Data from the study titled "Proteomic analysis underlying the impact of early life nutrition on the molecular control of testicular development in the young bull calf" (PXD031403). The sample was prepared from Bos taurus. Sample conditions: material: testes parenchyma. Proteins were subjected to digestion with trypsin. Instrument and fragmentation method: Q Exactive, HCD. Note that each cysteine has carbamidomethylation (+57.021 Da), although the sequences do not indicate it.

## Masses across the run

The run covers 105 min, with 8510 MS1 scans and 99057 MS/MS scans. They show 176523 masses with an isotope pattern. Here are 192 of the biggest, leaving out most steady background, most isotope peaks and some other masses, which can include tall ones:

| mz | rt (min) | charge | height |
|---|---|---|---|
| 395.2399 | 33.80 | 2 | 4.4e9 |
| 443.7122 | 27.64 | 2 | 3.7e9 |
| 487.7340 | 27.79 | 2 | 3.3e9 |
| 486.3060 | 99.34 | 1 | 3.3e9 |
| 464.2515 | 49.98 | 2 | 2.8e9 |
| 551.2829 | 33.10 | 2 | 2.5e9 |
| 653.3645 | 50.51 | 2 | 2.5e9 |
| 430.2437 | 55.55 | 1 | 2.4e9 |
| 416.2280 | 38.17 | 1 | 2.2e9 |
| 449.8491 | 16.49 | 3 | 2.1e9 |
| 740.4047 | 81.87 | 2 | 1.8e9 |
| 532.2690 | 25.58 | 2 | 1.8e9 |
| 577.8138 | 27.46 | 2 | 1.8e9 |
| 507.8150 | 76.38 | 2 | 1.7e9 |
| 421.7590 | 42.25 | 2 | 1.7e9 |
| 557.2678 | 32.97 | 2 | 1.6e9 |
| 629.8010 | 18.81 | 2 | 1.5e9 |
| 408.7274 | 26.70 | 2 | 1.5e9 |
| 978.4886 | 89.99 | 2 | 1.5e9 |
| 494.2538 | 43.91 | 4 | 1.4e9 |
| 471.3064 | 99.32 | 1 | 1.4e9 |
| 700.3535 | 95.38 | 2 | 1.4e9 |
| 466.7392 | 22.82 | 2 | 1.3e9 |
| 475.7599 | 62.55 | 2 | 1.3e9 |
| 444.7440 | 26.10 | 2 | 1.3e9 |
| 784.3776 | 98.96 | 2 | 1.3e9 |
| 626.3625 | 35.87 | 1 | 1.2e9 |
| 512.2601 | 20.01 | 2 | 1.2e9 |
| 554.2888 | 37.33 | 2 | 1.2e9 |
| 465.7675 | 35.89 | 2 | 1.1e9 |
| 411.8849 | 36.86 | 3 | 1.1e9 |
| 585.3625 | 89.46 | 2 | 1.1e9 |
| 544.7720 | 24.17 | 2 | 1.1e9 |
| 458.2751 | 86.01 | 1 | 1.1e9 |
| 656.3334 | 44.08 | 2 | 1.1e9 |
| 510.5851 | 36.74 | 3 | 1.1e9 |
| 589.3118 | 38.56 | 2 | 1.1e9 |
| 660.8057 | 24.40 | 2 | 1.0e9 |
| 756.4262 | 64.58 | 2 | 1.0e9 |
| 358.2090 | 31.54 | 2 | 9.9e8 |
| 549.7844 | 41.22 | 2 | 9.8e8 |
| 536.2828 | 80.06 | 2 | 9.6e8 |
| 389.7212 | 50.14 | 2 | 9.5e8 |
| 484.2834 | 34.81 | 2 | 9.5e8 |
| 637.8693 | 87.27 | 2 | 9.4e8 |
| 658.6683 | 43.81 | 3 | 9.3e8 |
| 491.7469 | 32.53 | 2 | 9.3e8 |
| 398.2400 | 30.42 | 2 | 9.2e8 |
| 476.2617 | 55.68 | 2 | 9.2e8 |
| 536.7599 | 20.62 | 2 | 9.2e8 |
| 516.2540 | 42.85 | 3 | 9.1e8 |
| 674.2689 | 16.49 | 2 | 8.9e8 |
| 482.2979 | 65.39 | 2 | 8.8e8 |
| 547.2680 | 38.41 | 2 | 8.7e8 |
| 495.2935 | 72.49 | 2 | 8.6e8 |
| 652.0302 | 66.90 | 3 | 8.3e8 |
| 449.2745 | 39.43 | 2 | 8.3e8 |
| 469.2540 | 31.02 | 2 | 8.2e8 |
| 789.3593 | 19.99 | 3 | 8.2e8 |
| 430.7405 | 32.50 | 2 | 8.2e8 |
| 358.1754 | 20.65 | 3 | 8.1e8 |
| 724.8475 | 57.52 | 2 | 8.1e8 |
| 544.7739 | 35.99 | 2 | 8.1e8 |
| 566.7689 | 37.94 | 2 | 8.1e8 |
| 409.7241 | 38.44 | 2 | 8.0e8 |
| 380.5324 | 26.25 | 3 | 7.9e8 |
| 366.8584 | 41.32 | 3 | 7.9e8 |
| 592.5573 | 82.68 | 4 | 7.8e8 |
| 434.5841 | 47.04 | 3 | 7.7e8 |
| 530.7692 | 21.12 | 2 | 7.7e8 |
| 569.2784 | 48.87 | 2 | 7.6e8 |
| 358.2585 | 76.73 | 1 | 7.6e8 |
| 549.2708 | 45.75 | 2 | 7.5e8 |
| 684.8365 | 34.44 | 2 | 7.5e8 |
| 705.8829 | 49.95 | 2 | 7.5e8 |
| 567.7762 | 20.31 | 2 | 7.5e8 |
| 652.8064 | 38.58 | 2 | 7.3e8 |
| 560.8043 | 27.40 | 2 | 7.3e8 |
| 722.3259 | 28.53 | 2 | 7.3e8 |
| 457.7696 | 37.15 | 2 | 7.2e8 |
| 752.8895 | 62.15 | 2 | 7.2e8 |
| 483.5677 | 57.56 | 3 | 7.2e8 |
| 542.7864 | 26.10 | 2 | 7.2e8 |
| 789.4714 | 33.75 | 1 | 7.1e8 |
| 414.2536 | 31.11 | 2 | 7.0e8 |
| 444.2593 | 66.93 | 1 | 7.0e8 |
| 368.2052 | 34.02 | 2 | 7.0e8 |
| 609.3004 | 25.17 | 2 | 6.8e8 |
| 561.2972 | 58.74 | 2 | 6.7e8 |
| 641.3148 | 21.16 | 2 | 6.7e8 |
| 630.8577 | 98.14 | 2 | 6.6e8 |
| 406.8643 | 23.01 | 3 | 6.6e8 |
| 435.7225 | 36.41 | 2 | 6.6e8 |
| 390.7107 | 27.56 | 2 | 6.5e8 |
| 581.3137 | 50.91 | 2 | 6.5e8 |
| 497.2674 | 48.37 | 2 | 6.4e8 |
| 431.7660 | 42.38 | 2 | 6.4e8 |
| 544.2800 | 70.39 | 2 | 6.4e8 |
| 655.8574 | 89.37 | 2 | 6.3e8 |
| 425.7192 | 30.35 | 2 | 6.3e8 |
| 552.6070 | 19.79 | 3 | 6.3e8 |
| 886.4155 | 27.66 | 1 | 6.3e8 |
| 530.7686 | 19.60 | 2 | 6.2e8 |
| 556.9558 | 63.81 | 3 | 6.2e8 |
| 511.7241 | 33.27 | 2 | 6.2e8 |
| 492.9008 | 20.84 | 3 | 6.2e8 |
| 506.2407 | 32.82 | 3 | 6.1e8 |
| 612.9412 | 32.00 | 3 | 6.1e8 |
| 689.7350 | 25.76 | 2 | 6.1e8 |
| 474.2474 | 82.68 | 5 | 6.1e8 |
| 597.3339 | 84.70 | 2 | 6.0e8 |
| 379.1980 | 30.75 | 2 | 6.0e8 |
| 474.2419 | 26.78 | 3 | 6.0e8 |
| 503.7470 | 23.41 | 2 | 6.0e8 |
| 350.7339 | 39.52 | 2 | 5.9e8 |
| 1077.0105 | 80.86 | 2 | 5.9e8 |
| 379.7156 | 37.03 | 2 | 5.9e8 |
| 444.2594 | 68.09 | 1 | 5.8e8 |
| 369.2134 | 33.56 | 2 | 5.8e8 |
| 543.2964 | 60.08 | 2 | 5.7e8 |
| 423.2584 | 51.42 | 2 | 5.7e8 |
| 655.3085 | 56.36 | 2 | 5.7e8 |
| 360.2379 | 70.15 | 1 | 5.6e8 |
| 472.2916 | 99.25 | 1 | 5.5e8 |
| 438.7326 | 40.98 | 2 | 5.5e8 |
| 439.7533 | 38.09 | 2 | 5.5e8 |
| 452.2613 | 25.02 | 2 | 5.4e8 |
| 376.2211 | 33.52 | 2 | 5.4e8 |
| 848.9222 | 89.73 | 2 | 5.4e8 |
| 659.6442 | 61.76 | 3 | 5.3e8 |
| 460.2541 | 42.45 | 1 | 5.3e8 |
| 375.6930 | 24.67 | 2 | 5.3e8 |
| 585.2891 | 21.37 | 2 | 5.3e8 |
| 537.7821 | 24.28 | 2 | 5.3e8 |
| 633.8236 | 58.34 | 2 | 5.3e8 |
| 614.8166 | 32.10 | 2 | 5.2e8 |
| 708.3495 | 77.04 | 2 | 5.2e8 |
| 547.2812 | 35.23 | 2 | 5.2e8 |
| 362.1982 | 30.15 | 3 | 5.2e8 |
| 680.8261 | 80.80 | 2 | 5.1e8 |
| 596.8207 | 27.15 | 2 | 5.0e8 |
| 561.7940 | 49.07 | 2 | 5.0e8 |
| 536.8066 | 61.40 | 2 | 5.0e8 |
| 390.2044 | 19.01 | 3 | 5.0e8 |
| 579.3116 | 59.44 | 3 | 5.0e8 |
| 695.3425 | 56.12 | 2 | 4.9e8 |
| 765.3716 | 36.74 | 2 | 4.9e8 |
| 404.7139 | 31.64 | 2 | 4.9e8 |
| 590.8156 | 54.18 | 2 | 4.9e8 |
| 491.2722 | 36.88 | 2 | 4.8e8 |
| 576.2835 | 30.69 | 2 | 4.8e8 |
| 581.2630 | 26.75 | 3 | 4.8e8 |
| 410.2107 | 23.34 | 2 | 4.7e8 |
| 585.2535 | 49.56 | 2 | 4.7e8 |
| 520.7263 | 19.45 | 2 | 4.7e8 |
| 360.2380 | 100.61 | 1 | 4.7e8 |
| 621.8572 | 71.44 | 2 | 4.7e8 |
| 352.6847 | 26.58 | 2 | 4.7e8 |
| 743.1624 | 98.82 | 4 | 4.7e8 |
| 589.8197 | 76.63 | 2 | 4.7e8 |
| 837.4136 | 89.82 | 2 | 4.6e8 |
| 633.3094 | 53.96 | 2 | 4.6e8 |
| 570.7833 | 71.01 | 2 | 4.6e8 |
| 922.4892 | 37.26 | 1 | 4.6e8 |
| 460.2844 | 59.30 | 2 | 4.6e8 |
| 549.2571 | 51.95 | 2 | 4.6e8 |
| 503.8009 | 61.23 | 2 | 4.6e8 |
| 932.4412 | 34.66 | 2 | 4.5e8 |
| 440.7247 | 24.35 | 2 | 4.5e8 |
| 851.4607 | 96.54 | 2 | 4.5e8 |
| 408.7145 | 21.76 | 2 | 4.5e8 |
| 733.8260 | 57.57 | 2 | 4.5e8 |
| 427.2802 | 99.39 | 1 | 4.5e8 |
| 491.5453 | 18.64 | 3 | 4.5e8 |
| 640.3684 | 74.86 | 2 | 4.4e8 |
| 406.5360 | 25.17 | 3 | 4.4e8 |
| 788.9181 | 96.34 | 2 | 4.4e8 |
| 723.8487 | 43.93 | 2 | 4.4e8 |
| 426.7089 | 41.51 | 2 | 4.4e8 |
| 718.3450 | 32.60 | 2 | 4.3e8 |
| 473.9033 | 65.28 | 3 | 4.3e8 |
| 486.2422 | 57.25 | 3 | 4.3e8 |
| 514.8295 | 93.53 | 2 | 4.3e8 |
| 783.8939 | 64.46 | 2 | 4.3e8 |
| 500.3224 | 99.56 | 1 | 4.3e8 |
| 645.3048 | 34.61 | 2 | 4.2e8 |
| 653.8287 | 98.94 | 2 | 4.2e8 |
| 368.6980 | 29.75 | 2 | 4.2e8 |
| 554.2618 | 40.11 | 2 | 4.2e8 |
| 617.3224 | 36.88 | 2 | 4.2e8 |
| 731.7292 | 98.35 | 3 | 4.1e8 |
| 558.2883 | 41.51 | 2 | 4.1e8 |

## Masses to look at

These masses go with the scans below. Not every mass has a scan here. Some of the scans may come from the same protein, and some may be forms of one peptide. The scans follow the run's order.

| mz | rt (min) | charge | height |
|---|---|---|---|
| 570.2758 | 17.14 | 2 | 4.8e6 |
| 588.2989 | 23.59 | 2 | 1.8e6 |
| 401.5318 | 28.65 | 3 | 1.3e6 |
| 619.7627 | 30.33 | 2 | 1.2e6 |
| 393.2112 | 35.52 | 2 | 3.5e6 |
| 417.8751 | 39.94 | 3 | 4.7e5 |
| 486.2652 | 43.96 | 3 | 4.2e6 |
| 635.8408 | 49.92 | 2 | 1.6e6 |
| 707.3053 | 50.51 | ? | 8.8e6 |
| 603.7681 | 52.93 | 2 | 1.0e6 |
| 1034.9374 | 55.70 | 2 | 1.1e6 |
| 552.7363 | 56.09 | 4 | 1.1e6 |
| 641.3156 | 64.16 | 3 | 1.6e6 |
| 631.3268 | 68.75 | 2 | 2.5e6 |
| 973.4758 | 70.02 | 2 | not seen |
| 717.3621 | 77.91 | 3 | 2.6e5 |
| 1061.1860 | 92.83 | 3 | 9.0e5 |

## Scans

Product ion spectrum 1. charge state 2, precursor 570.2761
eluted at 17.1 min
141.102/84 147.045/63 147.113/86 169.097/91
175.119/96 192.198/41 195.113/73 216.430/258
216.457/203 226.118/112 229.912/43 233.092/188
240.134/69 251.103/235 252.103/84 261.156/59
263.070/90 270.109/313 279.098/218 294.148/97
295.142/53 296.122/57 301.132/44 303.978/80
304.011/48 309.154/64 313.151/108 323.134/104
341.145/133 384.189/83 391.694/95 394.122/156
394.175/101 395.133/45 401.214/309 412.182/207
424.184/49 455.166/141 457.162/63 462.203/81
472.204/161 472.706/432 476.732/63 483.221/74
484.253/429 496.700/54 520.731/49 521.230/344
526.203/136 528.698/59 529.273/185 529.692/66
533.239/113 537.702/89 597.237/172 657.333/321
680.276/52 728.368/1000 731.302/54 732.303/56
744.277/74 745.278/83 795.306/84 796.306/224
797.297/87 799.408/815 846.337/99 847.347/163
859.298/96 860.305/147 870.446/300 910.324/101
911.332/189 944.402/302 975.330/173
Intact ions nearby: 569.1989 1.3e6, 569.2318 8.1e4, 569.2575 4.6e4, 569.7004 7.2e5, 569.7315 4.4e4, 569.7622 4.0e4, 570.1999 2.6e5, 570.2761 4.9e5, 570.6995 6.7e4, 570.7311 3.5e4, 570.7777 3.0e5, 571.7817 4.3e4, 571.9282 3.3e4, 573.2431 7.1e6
Suggested sequence: DGPAAAQQPER
Confidence: 99%
Matched peaks: 141.102 int. PA-CO, 169.097 int. PA, 175.119 y1, 226.118 int. QP, 240.134 int. PAA, 270.109 b3, 313.151 a4, 323.134 b4-H2O, 341.145 b4, 384.189 y3-NH3, 391.694 y7-NH3^2, 394.175 b5-H2O, 401.214 y3, 412.182 b5, 483.221 b6, 484.253 y9^2, 529.273 y4, 657.333 y5, 728.368 y6, 799.408 y7, 870.446 y8

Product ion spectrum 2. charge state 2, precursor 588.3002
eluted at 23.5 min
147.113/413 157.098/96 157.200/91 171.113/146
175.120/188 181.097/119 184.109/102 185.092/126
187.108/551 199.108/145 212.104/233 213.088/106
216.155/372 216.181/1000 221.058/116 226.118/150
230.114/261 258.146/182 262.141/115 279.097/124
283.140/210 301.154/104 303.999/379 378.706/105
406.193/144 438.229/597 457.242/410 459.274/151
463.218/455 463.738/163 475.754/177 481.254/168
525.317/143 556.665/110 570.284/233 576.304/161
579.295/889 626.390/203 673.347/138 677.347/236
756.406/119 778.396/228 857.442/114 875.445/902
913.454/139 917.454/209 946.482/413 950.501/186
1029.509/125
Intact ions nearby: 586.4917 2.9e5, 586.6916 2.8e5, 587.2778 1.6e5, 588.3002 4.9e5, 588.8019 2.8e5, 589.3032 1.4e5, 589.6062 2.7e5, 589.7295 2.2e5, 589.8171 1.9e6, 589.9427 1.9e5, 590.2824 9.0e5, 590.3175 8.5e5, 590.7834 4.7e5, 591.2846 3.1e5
Suggested sequence: none found

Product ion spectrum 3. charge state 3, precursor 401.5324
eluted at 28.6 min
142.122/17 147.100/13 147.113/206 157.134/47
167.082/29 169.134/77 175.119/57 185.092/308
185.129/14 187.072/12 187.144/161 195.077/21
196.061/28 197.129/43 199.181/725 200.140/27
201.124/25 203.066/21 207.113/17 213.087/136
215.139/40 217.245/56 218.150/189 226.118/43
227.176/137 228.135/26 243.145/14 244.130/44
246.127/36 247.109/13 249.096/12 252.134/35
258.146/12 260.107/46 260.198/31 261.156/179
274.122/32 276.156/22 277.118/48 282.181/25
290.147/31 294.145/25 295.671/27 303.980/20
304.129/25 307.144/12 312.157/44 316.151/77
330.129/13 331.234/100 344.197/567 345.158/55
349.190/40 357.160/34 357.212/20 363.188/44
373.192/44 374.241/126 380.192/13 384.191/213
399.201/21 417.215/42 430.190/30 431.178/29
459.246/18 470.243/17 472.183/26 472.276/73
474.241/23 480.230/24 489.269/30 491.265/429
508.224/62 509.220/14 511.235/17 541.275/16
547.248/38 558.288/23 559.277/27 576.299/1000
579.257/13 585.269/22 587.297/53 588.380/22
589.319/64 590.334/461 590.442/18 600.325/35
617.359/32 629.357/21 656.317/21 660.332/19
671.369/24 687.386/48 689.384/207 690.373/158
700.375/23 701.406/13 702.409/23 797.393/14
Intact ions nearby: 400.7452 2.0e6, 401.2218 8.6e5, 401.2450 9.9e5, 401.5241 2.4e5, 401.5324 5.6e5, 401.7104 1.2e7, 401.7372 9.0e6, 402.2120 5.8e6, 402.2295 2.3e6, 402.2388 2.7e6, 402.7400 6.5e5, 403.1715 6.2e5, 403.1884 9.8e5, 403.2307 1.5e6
Suggested sequence: LYEHIAADDR
Confidence: 90%
Matched peaks: 175.119 y1, 290.147 y2, 399.201 y7^2, 547.248 y5, 660.332 y6, 797.393 y7
Another precursor seems to contribute: DPVCLAK, charge 2, m/z 401.71; its peaks: 147.113 y1, 213.087 b2, 218.150 y2, 312.157 b3, 331.234 y3, 491.265 y4, 585.269 b5, 590.334 y5, 687.386 y6

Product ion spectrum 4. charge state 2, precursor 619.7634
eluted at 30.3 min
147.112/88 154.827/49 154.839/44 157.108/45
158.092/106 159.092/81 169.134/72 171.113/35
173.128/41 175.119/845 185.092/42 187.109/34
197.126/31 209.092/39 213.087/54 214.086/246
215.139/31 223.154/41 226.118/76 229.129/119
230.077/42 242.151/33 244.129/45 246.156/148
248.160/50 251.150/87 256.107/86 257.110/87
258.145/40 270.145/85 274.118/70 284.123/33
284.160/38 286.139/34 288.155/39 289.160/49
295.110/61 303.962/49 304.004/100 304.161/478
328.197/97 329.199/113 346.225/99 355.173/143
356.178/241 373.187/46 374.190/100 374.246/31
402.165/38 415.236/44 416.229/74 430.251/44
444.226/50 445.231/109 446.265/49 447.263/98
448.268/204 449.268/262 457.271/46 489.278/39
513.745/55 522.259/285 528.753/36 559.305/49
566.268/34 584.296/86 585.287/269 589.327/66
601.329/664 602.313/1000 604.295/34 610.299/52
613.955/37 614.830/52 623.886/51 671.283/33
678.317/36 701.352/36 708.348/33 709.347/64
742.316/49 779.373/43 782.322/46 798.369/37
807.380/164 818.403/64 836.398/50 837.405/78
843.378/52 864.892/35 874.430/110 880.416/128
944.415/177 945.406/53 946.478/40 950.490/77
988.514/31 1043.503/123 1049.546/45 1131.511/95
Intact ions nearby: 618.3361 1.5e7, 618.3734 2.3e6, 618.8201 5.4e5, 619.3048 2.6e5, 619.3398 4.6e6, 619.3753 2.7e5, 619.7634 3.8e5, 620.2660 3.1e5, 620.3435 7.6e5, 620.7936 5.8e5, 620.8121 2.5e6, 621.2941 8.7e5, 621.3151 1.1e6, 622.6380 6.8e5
Suggested sequence: FM(+15.99)TTAM(+15.99)YDAR
Confidence: 99%
Matched peaks: 157.108 y1-H2O, 158.092 y1-NH3, 175.119 y1, 229.129 y2-NH3, 246.156 y2, 295.110 b2, 671.283 y5, 678.317 y6-CH4SO, 742.316 y6, 779.373 y7-CH4SO, 880.416 y8-CH4SO, 944.415 y8

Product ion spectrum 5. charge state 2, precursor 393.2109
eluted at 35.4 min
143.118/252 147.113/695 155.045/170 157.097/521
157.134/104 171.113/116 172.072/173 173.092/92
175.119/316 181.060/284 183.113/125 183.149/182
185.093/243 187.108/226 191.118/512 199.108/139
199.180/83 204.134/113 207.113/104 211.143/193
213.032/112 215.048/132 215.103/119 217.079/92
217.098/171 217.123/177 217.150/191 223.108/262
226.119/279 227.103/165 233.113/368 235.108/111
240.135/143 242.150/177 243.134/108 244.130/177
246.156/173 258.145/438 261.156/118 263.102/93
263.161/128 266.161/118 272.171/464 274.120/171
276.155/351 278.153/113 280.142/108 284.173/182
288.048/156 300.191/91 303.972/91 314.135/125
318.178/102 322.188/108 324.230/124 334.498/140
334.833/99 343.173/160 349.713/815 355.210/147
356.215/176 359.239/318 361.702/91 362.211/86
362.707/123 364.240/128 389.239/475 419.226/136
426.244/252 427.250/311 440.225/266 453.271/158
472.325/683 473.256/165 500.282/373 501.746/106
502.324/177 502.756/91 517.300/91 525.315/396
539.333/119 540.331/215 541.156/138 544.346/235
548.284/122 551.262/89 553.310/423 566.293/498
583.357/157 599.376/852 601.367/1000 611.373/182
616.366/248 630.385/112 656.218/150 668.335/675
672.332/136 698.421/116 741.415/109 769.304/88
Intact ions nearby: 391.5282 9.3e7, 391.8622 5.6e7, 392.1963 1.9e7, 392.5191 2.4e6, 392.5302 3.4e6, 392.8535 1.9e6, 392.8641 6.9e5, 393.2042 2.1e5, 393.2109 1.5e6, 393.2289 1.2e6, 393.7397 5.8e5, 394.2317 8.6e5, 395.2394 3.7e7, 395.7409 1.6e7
Suggested sequence: GREPIDV
Confidence: 40%
Matched peaks: 215.103 y2-H2O, 233.113 y2, 343.173 b3, 440.225 b4, 525.315 a5, 553.310 b5, 668.335 b6

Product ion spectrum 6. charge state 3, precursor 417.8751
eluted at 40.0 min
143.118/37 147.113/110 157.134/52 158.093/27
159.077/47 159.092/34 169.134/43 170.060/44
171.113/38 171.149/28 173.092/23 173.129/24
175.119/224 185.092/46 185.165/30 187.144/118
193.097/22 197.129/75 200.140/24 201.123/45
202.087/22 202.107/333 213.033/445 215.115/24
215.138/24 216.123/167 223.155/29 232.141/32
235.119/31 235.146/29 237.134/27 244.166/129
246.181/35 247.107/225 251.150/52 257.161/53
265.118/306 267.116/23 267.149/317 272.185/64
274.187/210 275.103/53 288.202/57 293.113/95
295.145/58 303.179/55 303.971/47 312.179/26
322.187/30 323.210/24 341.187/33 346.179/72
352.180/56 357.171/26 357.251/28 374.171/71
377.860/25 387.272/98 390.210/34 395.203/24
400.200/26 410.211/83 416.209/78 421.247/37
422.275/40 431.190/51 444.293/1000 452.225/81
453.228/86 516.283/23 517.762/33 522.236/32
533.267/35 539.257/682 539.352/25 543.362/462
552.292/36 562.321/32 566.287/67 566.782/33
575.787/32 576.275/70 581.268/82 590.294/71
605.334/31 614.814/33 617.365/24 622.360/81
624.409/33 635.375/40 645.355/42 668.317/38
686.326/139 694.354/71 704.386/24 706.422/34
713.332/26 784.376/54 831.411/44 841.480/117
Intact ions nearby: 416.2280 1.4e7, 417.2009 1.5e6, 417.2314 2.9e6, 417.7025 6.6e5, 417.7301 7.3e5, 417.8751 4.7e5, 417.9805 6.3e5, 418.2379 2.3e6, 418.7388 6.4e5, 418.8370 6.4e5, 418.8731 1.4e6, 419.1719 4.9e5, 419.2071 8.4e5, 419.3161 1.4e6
Suggested sequence: TGYVHIYDAGR
Confidence: 99%
Matched peaks: 158.093 y1-NH3, 159.077 b2, 175.119 y1, 215.115 y2-NH3, 232.141 y2, 303.179 y3, 416.209 y7^2, 539.257 b10^2, 566.782 y10-H2O^2, 575.787 y10^2, 581.268 y5, 694.354 y6, 831.411 y7
Another precursor seems to contribute: QLVVPPHLAHGESGAR, charge 4, m/z 417.73; its peaks: 390.210 y4, 576.275 y6, 713.332 y7, 784.376 y8

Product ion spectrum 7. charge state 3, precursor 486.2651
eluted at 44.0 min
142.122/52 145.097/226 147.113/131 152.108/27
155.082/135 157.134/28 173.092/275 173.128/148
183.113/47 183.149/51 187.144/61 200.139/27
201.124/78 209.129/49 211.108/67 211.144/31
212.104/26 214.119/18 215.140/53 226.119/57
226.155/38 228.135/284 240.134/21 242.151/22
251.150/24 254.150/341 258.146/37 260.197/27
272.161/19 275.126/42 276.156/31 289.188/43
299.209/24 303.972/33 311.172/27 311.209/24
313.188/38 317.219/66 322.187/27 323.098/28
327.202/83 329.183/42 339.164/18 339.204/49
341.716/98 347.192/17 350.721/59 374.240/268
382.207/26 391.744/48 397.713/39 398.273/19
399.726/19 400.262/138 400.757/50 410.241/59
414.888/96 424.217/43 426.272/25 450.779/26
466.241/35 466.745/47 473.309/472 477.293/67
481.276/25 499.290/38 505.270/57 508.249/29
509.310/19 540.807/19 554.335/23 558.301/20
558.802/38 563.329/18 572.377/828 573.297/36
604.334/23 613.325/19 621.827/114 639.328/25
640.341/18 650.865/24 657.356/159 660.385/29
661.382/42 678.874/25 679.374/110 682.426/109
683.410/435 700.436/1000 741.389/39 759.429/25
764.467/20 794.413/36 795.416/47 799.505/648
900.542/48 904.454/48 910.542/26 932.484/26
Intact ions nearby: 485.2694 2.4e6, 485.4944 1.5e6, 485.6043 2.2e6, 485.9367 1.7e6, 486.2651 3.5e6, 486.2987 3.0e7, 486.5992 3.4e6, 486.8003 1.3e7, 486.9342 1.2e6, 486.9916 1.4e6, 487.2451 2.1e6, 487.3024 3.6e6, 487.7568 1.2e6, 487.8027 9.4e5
Suggested sequence: LTPLQYHVTQEK
Confidence: 90%
Matched peaks: 147.113 y1, 187.144 a2, 215.140 b2, 258.146 y2-H2O, 276.156 y2, 414.888 y10^3, 508.249 y8-NH3^2, 573.297 y9^2, 604.334 y5, 621.827 y10^2, 741.389 y6, 904.454 y7
Another precursor seems to contribute: ATVQVVGGLK, charge 2, m/z 486.30; its peaks: 173.092 b2, 260.197 y2, 272.161 b3, 317.219 y3, 374.240 y4, 473.309 y5, 499.290 b5, 572.377 y6, 700.436 y7, 799.505 y8

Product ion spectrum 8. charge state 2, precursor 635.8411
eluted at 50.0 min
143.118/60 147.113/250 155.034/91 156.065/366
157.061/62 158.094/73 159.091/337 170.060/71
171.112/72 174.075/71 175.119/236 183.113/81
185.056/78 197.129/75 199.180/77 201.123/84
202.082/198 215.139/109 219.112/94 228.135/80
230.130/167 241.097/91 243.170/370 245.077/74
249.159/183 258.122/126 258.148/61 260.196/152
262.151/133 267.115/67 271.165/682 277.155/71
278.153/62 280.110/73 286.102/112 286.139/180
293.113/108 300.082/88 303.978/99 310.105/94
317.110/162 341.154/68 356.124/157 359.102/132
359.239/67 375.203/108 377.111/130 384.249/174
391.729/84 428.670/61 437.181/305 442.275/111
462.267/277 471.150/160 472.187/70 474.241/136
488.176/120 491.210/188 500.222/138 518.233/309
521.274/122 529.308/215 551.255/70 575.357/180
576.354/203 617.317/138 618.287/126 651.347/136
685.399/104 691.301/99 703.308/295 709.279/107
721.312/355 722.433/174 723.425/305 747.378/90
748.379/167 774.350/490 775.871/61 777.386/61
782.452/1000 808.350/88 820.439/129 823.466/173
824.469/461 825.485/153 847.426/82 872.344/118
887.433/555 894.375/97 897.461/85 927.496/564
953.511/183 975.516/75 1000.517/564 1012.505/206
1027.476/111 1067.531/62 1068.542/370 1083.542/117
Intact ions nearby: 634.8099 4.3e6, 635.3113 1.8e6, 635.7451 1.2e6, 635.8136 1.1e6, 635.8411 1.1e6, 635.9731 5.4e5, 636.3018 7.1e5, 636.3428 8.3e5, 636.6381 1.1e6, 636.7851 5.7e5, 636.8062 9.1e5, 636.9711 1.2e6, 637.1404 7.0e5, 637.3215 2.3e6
Suggested sequence: no reliable match

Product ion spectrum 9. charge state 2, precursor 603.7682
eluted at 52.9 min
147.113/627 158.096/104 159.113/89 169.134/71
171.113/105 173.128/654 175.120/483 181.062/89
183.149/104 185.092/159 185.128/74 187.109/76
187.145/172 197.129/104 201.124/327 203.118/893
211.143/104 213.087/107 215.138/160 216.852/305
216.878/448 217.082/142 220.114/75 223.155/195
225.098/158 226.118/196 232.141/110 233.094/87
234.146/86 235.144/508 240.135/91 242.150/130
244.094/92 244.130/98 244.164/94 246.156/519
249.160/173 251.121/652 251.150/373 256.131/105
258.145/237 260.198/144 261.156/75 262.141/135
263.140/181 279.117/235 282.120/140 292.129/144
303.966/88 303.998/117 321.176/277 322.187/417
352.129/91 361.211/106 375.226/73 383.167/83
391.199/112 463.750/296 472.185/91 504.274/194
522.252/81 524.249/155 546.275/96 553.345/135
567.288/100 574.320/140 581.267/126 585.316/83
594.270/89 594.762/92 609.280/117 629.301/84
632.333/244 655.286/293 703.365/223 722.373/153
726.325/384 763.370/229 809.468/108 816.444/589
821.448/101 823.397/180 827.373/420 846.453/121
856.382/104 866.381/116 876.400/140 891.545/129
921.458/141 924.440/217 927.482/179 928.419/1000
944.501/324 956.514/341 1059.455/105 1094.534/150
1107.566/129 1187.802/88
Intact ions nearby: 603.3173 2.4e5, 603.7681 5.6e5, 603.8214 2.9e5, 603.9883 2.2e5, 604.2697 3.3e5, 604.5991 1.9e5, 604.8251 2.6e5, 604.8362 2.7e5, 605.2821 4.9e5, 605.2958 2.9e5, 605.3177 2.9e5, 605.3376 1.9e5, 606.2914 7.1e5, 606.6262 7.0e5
Suggested sequence: FMTTAMYDAR
Confidence: 99%
Matched peaks: 175.120 y1, 246.156 y2, 251.121 a2, 279.117 b2, 524.249 y4, 594.762 p-H2O^2, 655.286 y5, 726.325 y6, 827.373 y7, 928.419 y8, 1059.455 y9

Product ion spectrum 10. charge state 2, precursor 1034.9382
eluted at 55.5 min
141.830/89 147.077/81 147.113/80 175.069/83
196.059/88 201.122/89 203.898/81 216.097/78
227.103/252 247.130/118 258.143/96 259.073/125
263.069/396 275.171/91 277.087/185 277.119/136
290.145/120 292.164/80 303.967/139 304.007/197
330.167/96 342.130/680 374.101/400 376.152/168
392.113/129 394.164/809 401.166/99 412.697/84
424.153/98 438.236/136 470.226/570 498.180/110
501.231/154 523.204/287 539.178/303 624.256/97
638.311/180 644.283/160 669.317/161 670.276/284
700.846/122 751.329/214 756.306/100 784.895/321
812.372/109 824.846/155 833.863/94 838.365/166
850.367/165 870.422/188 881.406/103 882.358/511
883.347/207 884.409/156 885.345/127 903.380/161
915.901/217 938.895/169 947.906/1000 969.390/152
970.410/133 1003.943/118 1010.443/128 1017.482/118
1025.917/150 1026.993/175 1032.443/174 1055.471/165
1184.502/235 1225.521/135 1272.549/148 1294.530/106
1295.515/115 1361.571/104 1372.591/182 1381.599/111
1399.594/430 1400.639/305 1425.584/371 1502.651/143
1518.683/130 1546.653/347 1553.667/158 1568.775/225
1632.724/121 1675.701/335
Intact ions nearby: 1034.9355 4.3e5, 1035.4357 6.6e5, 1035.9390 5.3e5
Suggested sequence: SSPEDKPAGGEESQFEM(+15.99)DI
Confidence: 99%
Matched peaks: 147.077 a2, 175.069 b2, 247.130 y2, 330.167 y3-CH4SO, 342.130 int. PED, 374.101 int. EM(+15.99)D-H2O, 376.152 y3-H2O, 392.113 int. EM(+15.99)D, 394.164 y3, 401.166 b4, 424.153 int. FEM(+15.99), 470.226 int. PEDK, 498.180 b5-H2O, 523.204 y4, 539.178 int. FEM(+15.99)D, 638.311 int. PEDKPA, 644.283 b6, 670.276 y5, 812.372 b8, 838.365 b16^2, 903.380 b17-NH3^2, 915.901 y17-CH4SO^2, 938.895 y17-H2O^2, 947.906 y17^2, 969.390 b18^2, 1025.917 p-H2O^2, 1055.471 b11, 1184.502 b12, 1381.599 b14-H2O, 1399.594 b14, 1425.584 y13, 1546.653 b15, 1553.667 y14, 1675.701 b16

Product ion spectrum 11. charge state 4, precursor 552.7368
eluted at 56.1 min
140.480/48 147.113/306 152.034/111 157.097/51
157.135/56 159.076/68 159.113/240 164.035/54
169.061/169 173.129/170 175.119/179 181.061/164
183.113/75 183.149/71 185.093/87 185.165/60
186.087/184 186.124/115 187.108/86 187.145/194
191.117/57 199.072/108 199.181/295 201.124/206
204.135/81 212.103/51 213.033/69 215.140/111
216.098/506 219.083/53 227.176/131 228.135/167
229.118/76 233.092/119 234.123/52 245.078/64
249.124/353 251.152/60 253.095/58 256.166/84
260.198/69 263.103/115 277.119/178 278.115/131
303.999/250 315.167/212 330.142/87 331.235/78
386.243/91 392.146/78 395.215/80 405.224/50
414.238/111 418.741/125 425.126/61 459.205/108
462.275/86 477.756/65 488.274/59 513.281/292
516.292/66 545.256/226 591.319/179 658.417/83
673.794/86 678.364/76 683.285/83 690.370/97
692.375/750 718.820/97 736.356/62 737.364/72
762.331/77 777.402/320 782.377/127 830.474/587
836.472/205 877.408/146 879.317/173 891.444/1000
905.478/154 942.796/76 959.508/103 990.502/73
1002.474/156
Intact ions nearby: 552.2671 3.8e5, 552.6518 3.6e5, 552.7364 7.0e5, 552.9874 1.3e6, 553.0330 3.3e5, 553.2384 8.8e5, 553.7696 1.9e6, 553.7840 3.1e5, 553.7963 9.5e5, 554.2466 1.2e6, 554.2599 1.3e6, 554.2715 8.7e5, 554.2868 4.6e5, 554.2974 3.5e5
Suggested sequence: not identified

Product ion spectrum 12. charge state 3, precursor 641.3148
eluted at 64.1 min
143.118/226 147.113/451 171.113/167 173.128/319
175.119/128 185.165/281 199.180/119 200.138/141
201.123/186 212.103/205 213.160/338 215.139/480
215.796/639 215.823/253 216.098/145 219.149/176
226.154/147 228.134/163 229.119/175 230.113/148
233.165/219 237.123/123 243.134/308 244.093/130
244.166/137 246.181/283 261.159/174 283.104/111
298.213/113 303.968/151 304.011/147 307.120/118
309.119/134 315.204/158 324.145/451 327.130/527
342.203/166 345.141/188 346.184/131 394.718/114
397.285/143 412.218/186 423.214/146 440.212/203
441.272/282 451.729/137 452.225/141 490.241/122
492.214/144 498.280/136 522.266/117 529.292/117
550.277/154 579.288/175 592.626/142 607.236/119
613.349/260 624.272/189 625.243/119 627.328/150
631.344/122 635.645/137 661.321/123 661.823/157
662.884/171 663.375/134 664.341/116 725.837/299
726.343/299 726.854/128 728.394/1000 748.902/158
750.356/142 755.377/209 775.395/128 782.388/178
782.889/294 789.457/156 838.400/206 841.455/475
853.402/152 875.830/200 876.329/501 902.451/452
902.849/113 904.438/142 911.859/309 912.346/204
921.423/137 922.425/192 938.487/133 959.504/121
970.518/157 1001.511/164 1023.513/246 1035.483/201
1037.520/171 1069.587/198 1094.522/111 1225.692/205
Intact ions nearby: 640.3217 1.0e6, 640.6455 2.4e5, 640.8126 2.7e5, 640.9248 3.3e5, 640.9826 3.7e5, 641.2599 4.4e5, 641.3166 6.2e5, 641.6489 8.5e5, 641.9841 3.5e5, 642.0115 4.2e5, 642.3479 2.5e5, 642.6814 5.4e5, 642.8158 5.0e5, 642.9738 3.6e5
Suggested sequence: WHVDGPASAVFQEHVSR
Confidence: 90%
Matched peaks: 175.119 y1, 324.145 b2, 423.214 b3, 451.729 y7^2, 498.280 y4, 579.288 y16^3, 627.328 y5, 635.645 p-NH3^3, 664.341 y12^2, 750.356 y14^2, 755.377 y6, 902.451 y7, 921.423 b9, 1001.511 y8

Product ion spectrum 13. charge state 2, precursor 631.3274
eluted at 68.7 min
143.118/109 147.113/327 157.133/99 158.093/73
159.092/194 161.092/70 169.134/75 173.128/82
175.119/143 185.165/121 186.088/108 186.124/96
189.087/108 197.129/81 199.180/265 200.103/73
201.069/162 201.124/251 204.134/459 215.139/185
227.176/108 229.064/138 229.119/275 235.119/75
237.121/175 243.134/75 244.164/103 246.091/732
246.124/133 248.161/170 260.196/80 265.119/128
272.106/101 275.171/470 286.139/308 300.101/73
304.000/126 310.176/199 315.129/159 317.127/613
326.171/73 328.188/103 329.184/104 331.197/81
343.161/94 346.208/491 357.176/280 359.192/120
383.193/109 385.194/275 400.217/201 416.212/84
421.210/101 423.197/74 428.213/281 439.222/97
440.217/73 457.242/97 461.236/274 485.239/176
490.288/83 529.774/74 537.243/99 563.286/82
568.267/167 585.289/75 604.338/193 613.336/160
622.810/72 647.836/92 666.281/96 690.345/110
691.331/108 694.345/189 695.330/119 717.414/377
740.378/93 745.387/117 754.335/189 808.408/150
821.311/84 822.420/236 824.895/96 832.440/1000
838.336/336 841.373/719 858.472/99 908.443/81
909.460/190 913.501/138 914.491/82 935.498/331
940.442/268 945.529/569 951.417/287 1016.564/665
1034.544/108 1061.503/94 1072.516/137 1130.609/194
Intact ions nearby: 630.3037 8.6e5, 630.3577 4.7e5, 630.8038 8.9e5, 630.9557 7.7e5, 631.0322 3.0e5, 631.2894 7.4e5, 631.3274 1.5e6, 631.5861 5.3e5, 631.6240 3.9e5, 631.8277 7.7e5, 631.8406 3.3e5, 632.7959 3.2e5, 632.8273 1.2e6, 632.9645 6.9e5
Suggested sequence: MNALDLNLETK
Confidence: 99%
Matched peaks: 147.113 y1, 229.064 b2-NH3, 246.091 b2, 248.161 y2, 300.101 b3-NH3, 317.127 b3, 343.161 int. DLN, 357.176 int. NLE, 359.192 y3-H2O, 490.288 y4, 622.810 p-NH3^2, 717.414 y6, 832.440 y7, 945.529 y8, 1016.564 y9, 1130.609 y10
Another precursor seems to contribute: GHDLNEDGLVSWEEYK, charge 3, m/z 630.96; its peaks: 310.176 y2, 423.197 b4, 439.222 y3, 537.243 b5, 666.281 b6, 838.336 b8, 841.373 y6, 940.442 y7, 951.417 b9

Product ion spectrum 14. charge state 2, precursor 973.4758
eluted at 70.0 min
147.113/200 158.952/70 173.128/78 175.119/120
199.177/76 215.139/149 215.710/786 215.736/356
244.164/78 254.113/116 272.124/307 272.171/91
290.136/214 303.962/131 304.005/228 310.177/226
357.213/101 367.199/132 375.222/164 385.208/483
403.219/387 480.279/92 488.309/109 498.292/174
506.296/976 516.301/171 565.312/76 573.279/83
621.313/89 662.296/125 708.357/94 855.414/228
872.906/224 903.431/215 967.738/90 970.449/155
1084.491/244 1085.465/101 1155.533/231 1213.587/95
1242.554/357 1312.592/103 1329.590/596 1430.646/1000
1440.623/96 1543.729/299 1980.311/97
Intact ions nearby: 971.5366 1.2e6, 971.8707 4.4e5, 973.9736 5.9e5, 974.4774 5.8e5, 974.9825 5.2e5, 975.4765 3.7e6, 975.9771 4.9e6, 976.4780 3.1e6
Suggested sequence: TSTLITSSANDFSDPVYK
Confidence: 99%
Matched peaks: 147.113 y1, 215.139 int. TL, 272.124 b3-H2O, 290.136 b3, 310.177 y2, 375.222 a4, 385.208 b4-H2O, 403.219 b4, 488.309 a5, 498.292 b5-H2O, 506.296 y4, 516.301 b5, 621.313 y5, 708.357 y6, 855.414 y7, 970.449 y8, 1084.491 y9, 1155.533 y10, 1242.554 y11, 1312.592 y12-NH3, 1329.590 y12, 1430.646 y13, 1440.623 b14, 1543.729 y14

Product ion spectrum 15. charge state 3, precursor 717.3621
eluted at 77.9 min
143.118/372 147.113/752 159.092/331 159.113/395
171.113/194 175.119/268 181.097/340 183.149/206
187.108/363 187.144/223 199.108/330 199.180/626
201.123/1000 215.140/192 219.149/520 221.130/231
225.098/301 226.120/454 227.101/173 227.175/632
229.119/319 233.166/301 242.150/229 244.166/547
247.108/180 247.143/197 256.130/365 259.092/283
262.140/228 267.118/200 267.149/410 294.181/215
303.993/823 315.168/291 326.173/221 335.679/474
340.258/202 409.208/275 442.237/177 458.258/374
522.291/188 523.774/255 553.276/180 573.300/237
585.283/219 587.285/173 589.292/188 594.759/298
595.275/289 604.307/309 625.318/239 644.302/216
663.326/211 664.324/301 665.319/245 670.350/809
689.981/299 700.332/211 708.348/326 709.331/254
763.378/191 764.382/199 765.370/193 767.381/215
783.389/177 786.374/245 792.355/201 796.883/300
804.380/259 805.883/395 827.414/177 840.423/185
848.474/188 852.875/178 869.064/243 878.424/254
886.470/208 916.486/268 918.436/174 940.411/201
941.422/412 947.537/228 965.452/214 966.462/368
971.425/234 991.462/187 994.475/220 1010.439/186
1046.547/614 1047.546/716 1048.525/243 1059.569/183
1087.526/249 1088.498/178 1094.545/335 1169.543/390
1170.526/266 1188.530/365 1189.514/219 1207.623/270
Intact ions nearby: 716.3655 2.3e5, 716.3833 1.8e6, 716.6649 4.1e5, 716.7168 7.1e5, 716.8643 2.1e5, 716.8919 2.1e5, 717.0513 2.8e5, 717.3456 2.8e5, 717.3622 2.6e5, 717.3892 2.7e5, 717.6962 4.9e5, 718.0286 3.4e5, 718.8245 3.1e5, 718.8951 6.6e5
Suggested sequence: DLPTIPGVTSPTGDEPPTEAR
Confidence: 90%
Matched peaks: 175.119 y1, 201.123 a2, 229.119 b2, 326.173 b3, 335.679 y6^2, 409.208 b4-H2O, 522.291 b5-H2O, 573.300 y5, 585.283 y11^2, 670.350 y6, 796.883 y16-H2O^2, 805.883 y16^2, 971.425 y9, 1169.543 y11

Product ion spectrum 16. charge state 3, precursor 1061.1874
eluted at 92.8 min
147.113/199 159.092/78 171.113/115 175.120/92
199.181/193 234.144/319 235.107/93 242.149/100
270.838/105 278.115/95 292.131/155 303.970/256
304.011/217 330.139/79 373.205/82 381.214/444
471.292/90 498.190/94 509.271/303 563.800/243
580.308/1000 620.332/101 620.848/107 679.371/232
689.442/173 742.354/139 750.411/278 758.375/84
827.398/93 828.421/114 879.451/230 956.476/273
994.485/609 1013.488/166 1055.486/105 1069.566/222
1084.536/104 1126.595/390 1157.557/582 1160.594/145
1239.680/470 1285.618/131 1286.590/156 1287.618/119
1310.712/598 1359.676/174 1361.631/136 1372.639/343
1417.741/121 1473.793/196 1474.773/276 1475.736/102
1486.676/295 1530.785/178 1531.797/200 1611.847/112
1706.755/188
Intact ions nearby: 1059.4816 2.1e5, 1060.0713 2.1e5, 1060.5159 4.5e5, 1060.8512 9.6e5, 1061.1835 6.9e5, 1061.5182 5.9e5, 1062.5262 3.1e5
Suggested sequence: unidentified

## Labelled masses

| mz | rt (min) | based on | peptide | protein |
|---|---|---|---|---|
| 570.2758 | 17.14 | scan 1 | DGPAAAQQPER | ERMP1 |
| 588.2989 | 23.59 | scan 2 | no label | - |
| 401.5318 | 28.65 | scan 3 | LYEHIAADDR | LSS |
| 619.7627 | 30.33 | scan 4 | FM(+15.99)TTAM(+15.99)YDAR | UPF1 |
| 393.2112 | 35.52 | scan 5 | GREPIDV (only a guess) | LAMTOR4, if the peptide is right |
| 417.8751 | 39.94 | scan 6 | TGYVHIYDAGR | KLHL22 |
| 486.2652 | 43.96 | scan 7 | LTPLQYHVTQEK | MSRB3 |
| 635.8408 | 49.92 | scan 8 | no label | - |
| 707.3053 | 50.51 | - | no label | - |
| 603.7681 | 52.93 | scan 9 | FMTTAMYDAR | UPF1 |
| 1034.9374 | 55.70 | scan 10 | SSPEDKPAGGEESQFEM(+15.99)DI | EIF4EBP1 |
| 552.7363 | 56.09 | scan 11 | no label | - |
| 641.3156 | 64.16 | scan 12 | WHVDGPASAVFQEHVSR | LSS |
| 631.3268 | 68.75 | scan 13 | MNALDLNLETK | HMOX2 |
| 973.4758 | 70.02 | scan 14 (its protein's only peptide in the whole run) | TSTLITSSANDFSDPVYK | THEX1 (rests on one peptide) |
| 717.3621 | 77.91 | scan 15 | DLPTIPGVTSPTGDEPPTEAR | EIF4EBP1 |
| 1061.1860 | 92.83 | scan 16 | no label | - |

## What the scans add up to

- Scans 3 and 12: 2 peptides of Lanosterol synthase (LSS, P84466). These scans cover residues 319-328 and 348-364 of its 732 residues.
- Scans 10 and 15: 2 peptides of Eukaryotic translation initiation factor 4E-binding protein 1 (EIF4EBP1, Q0P5A7). These scans cover residues 74-94 and 100-118 of its 118 residues.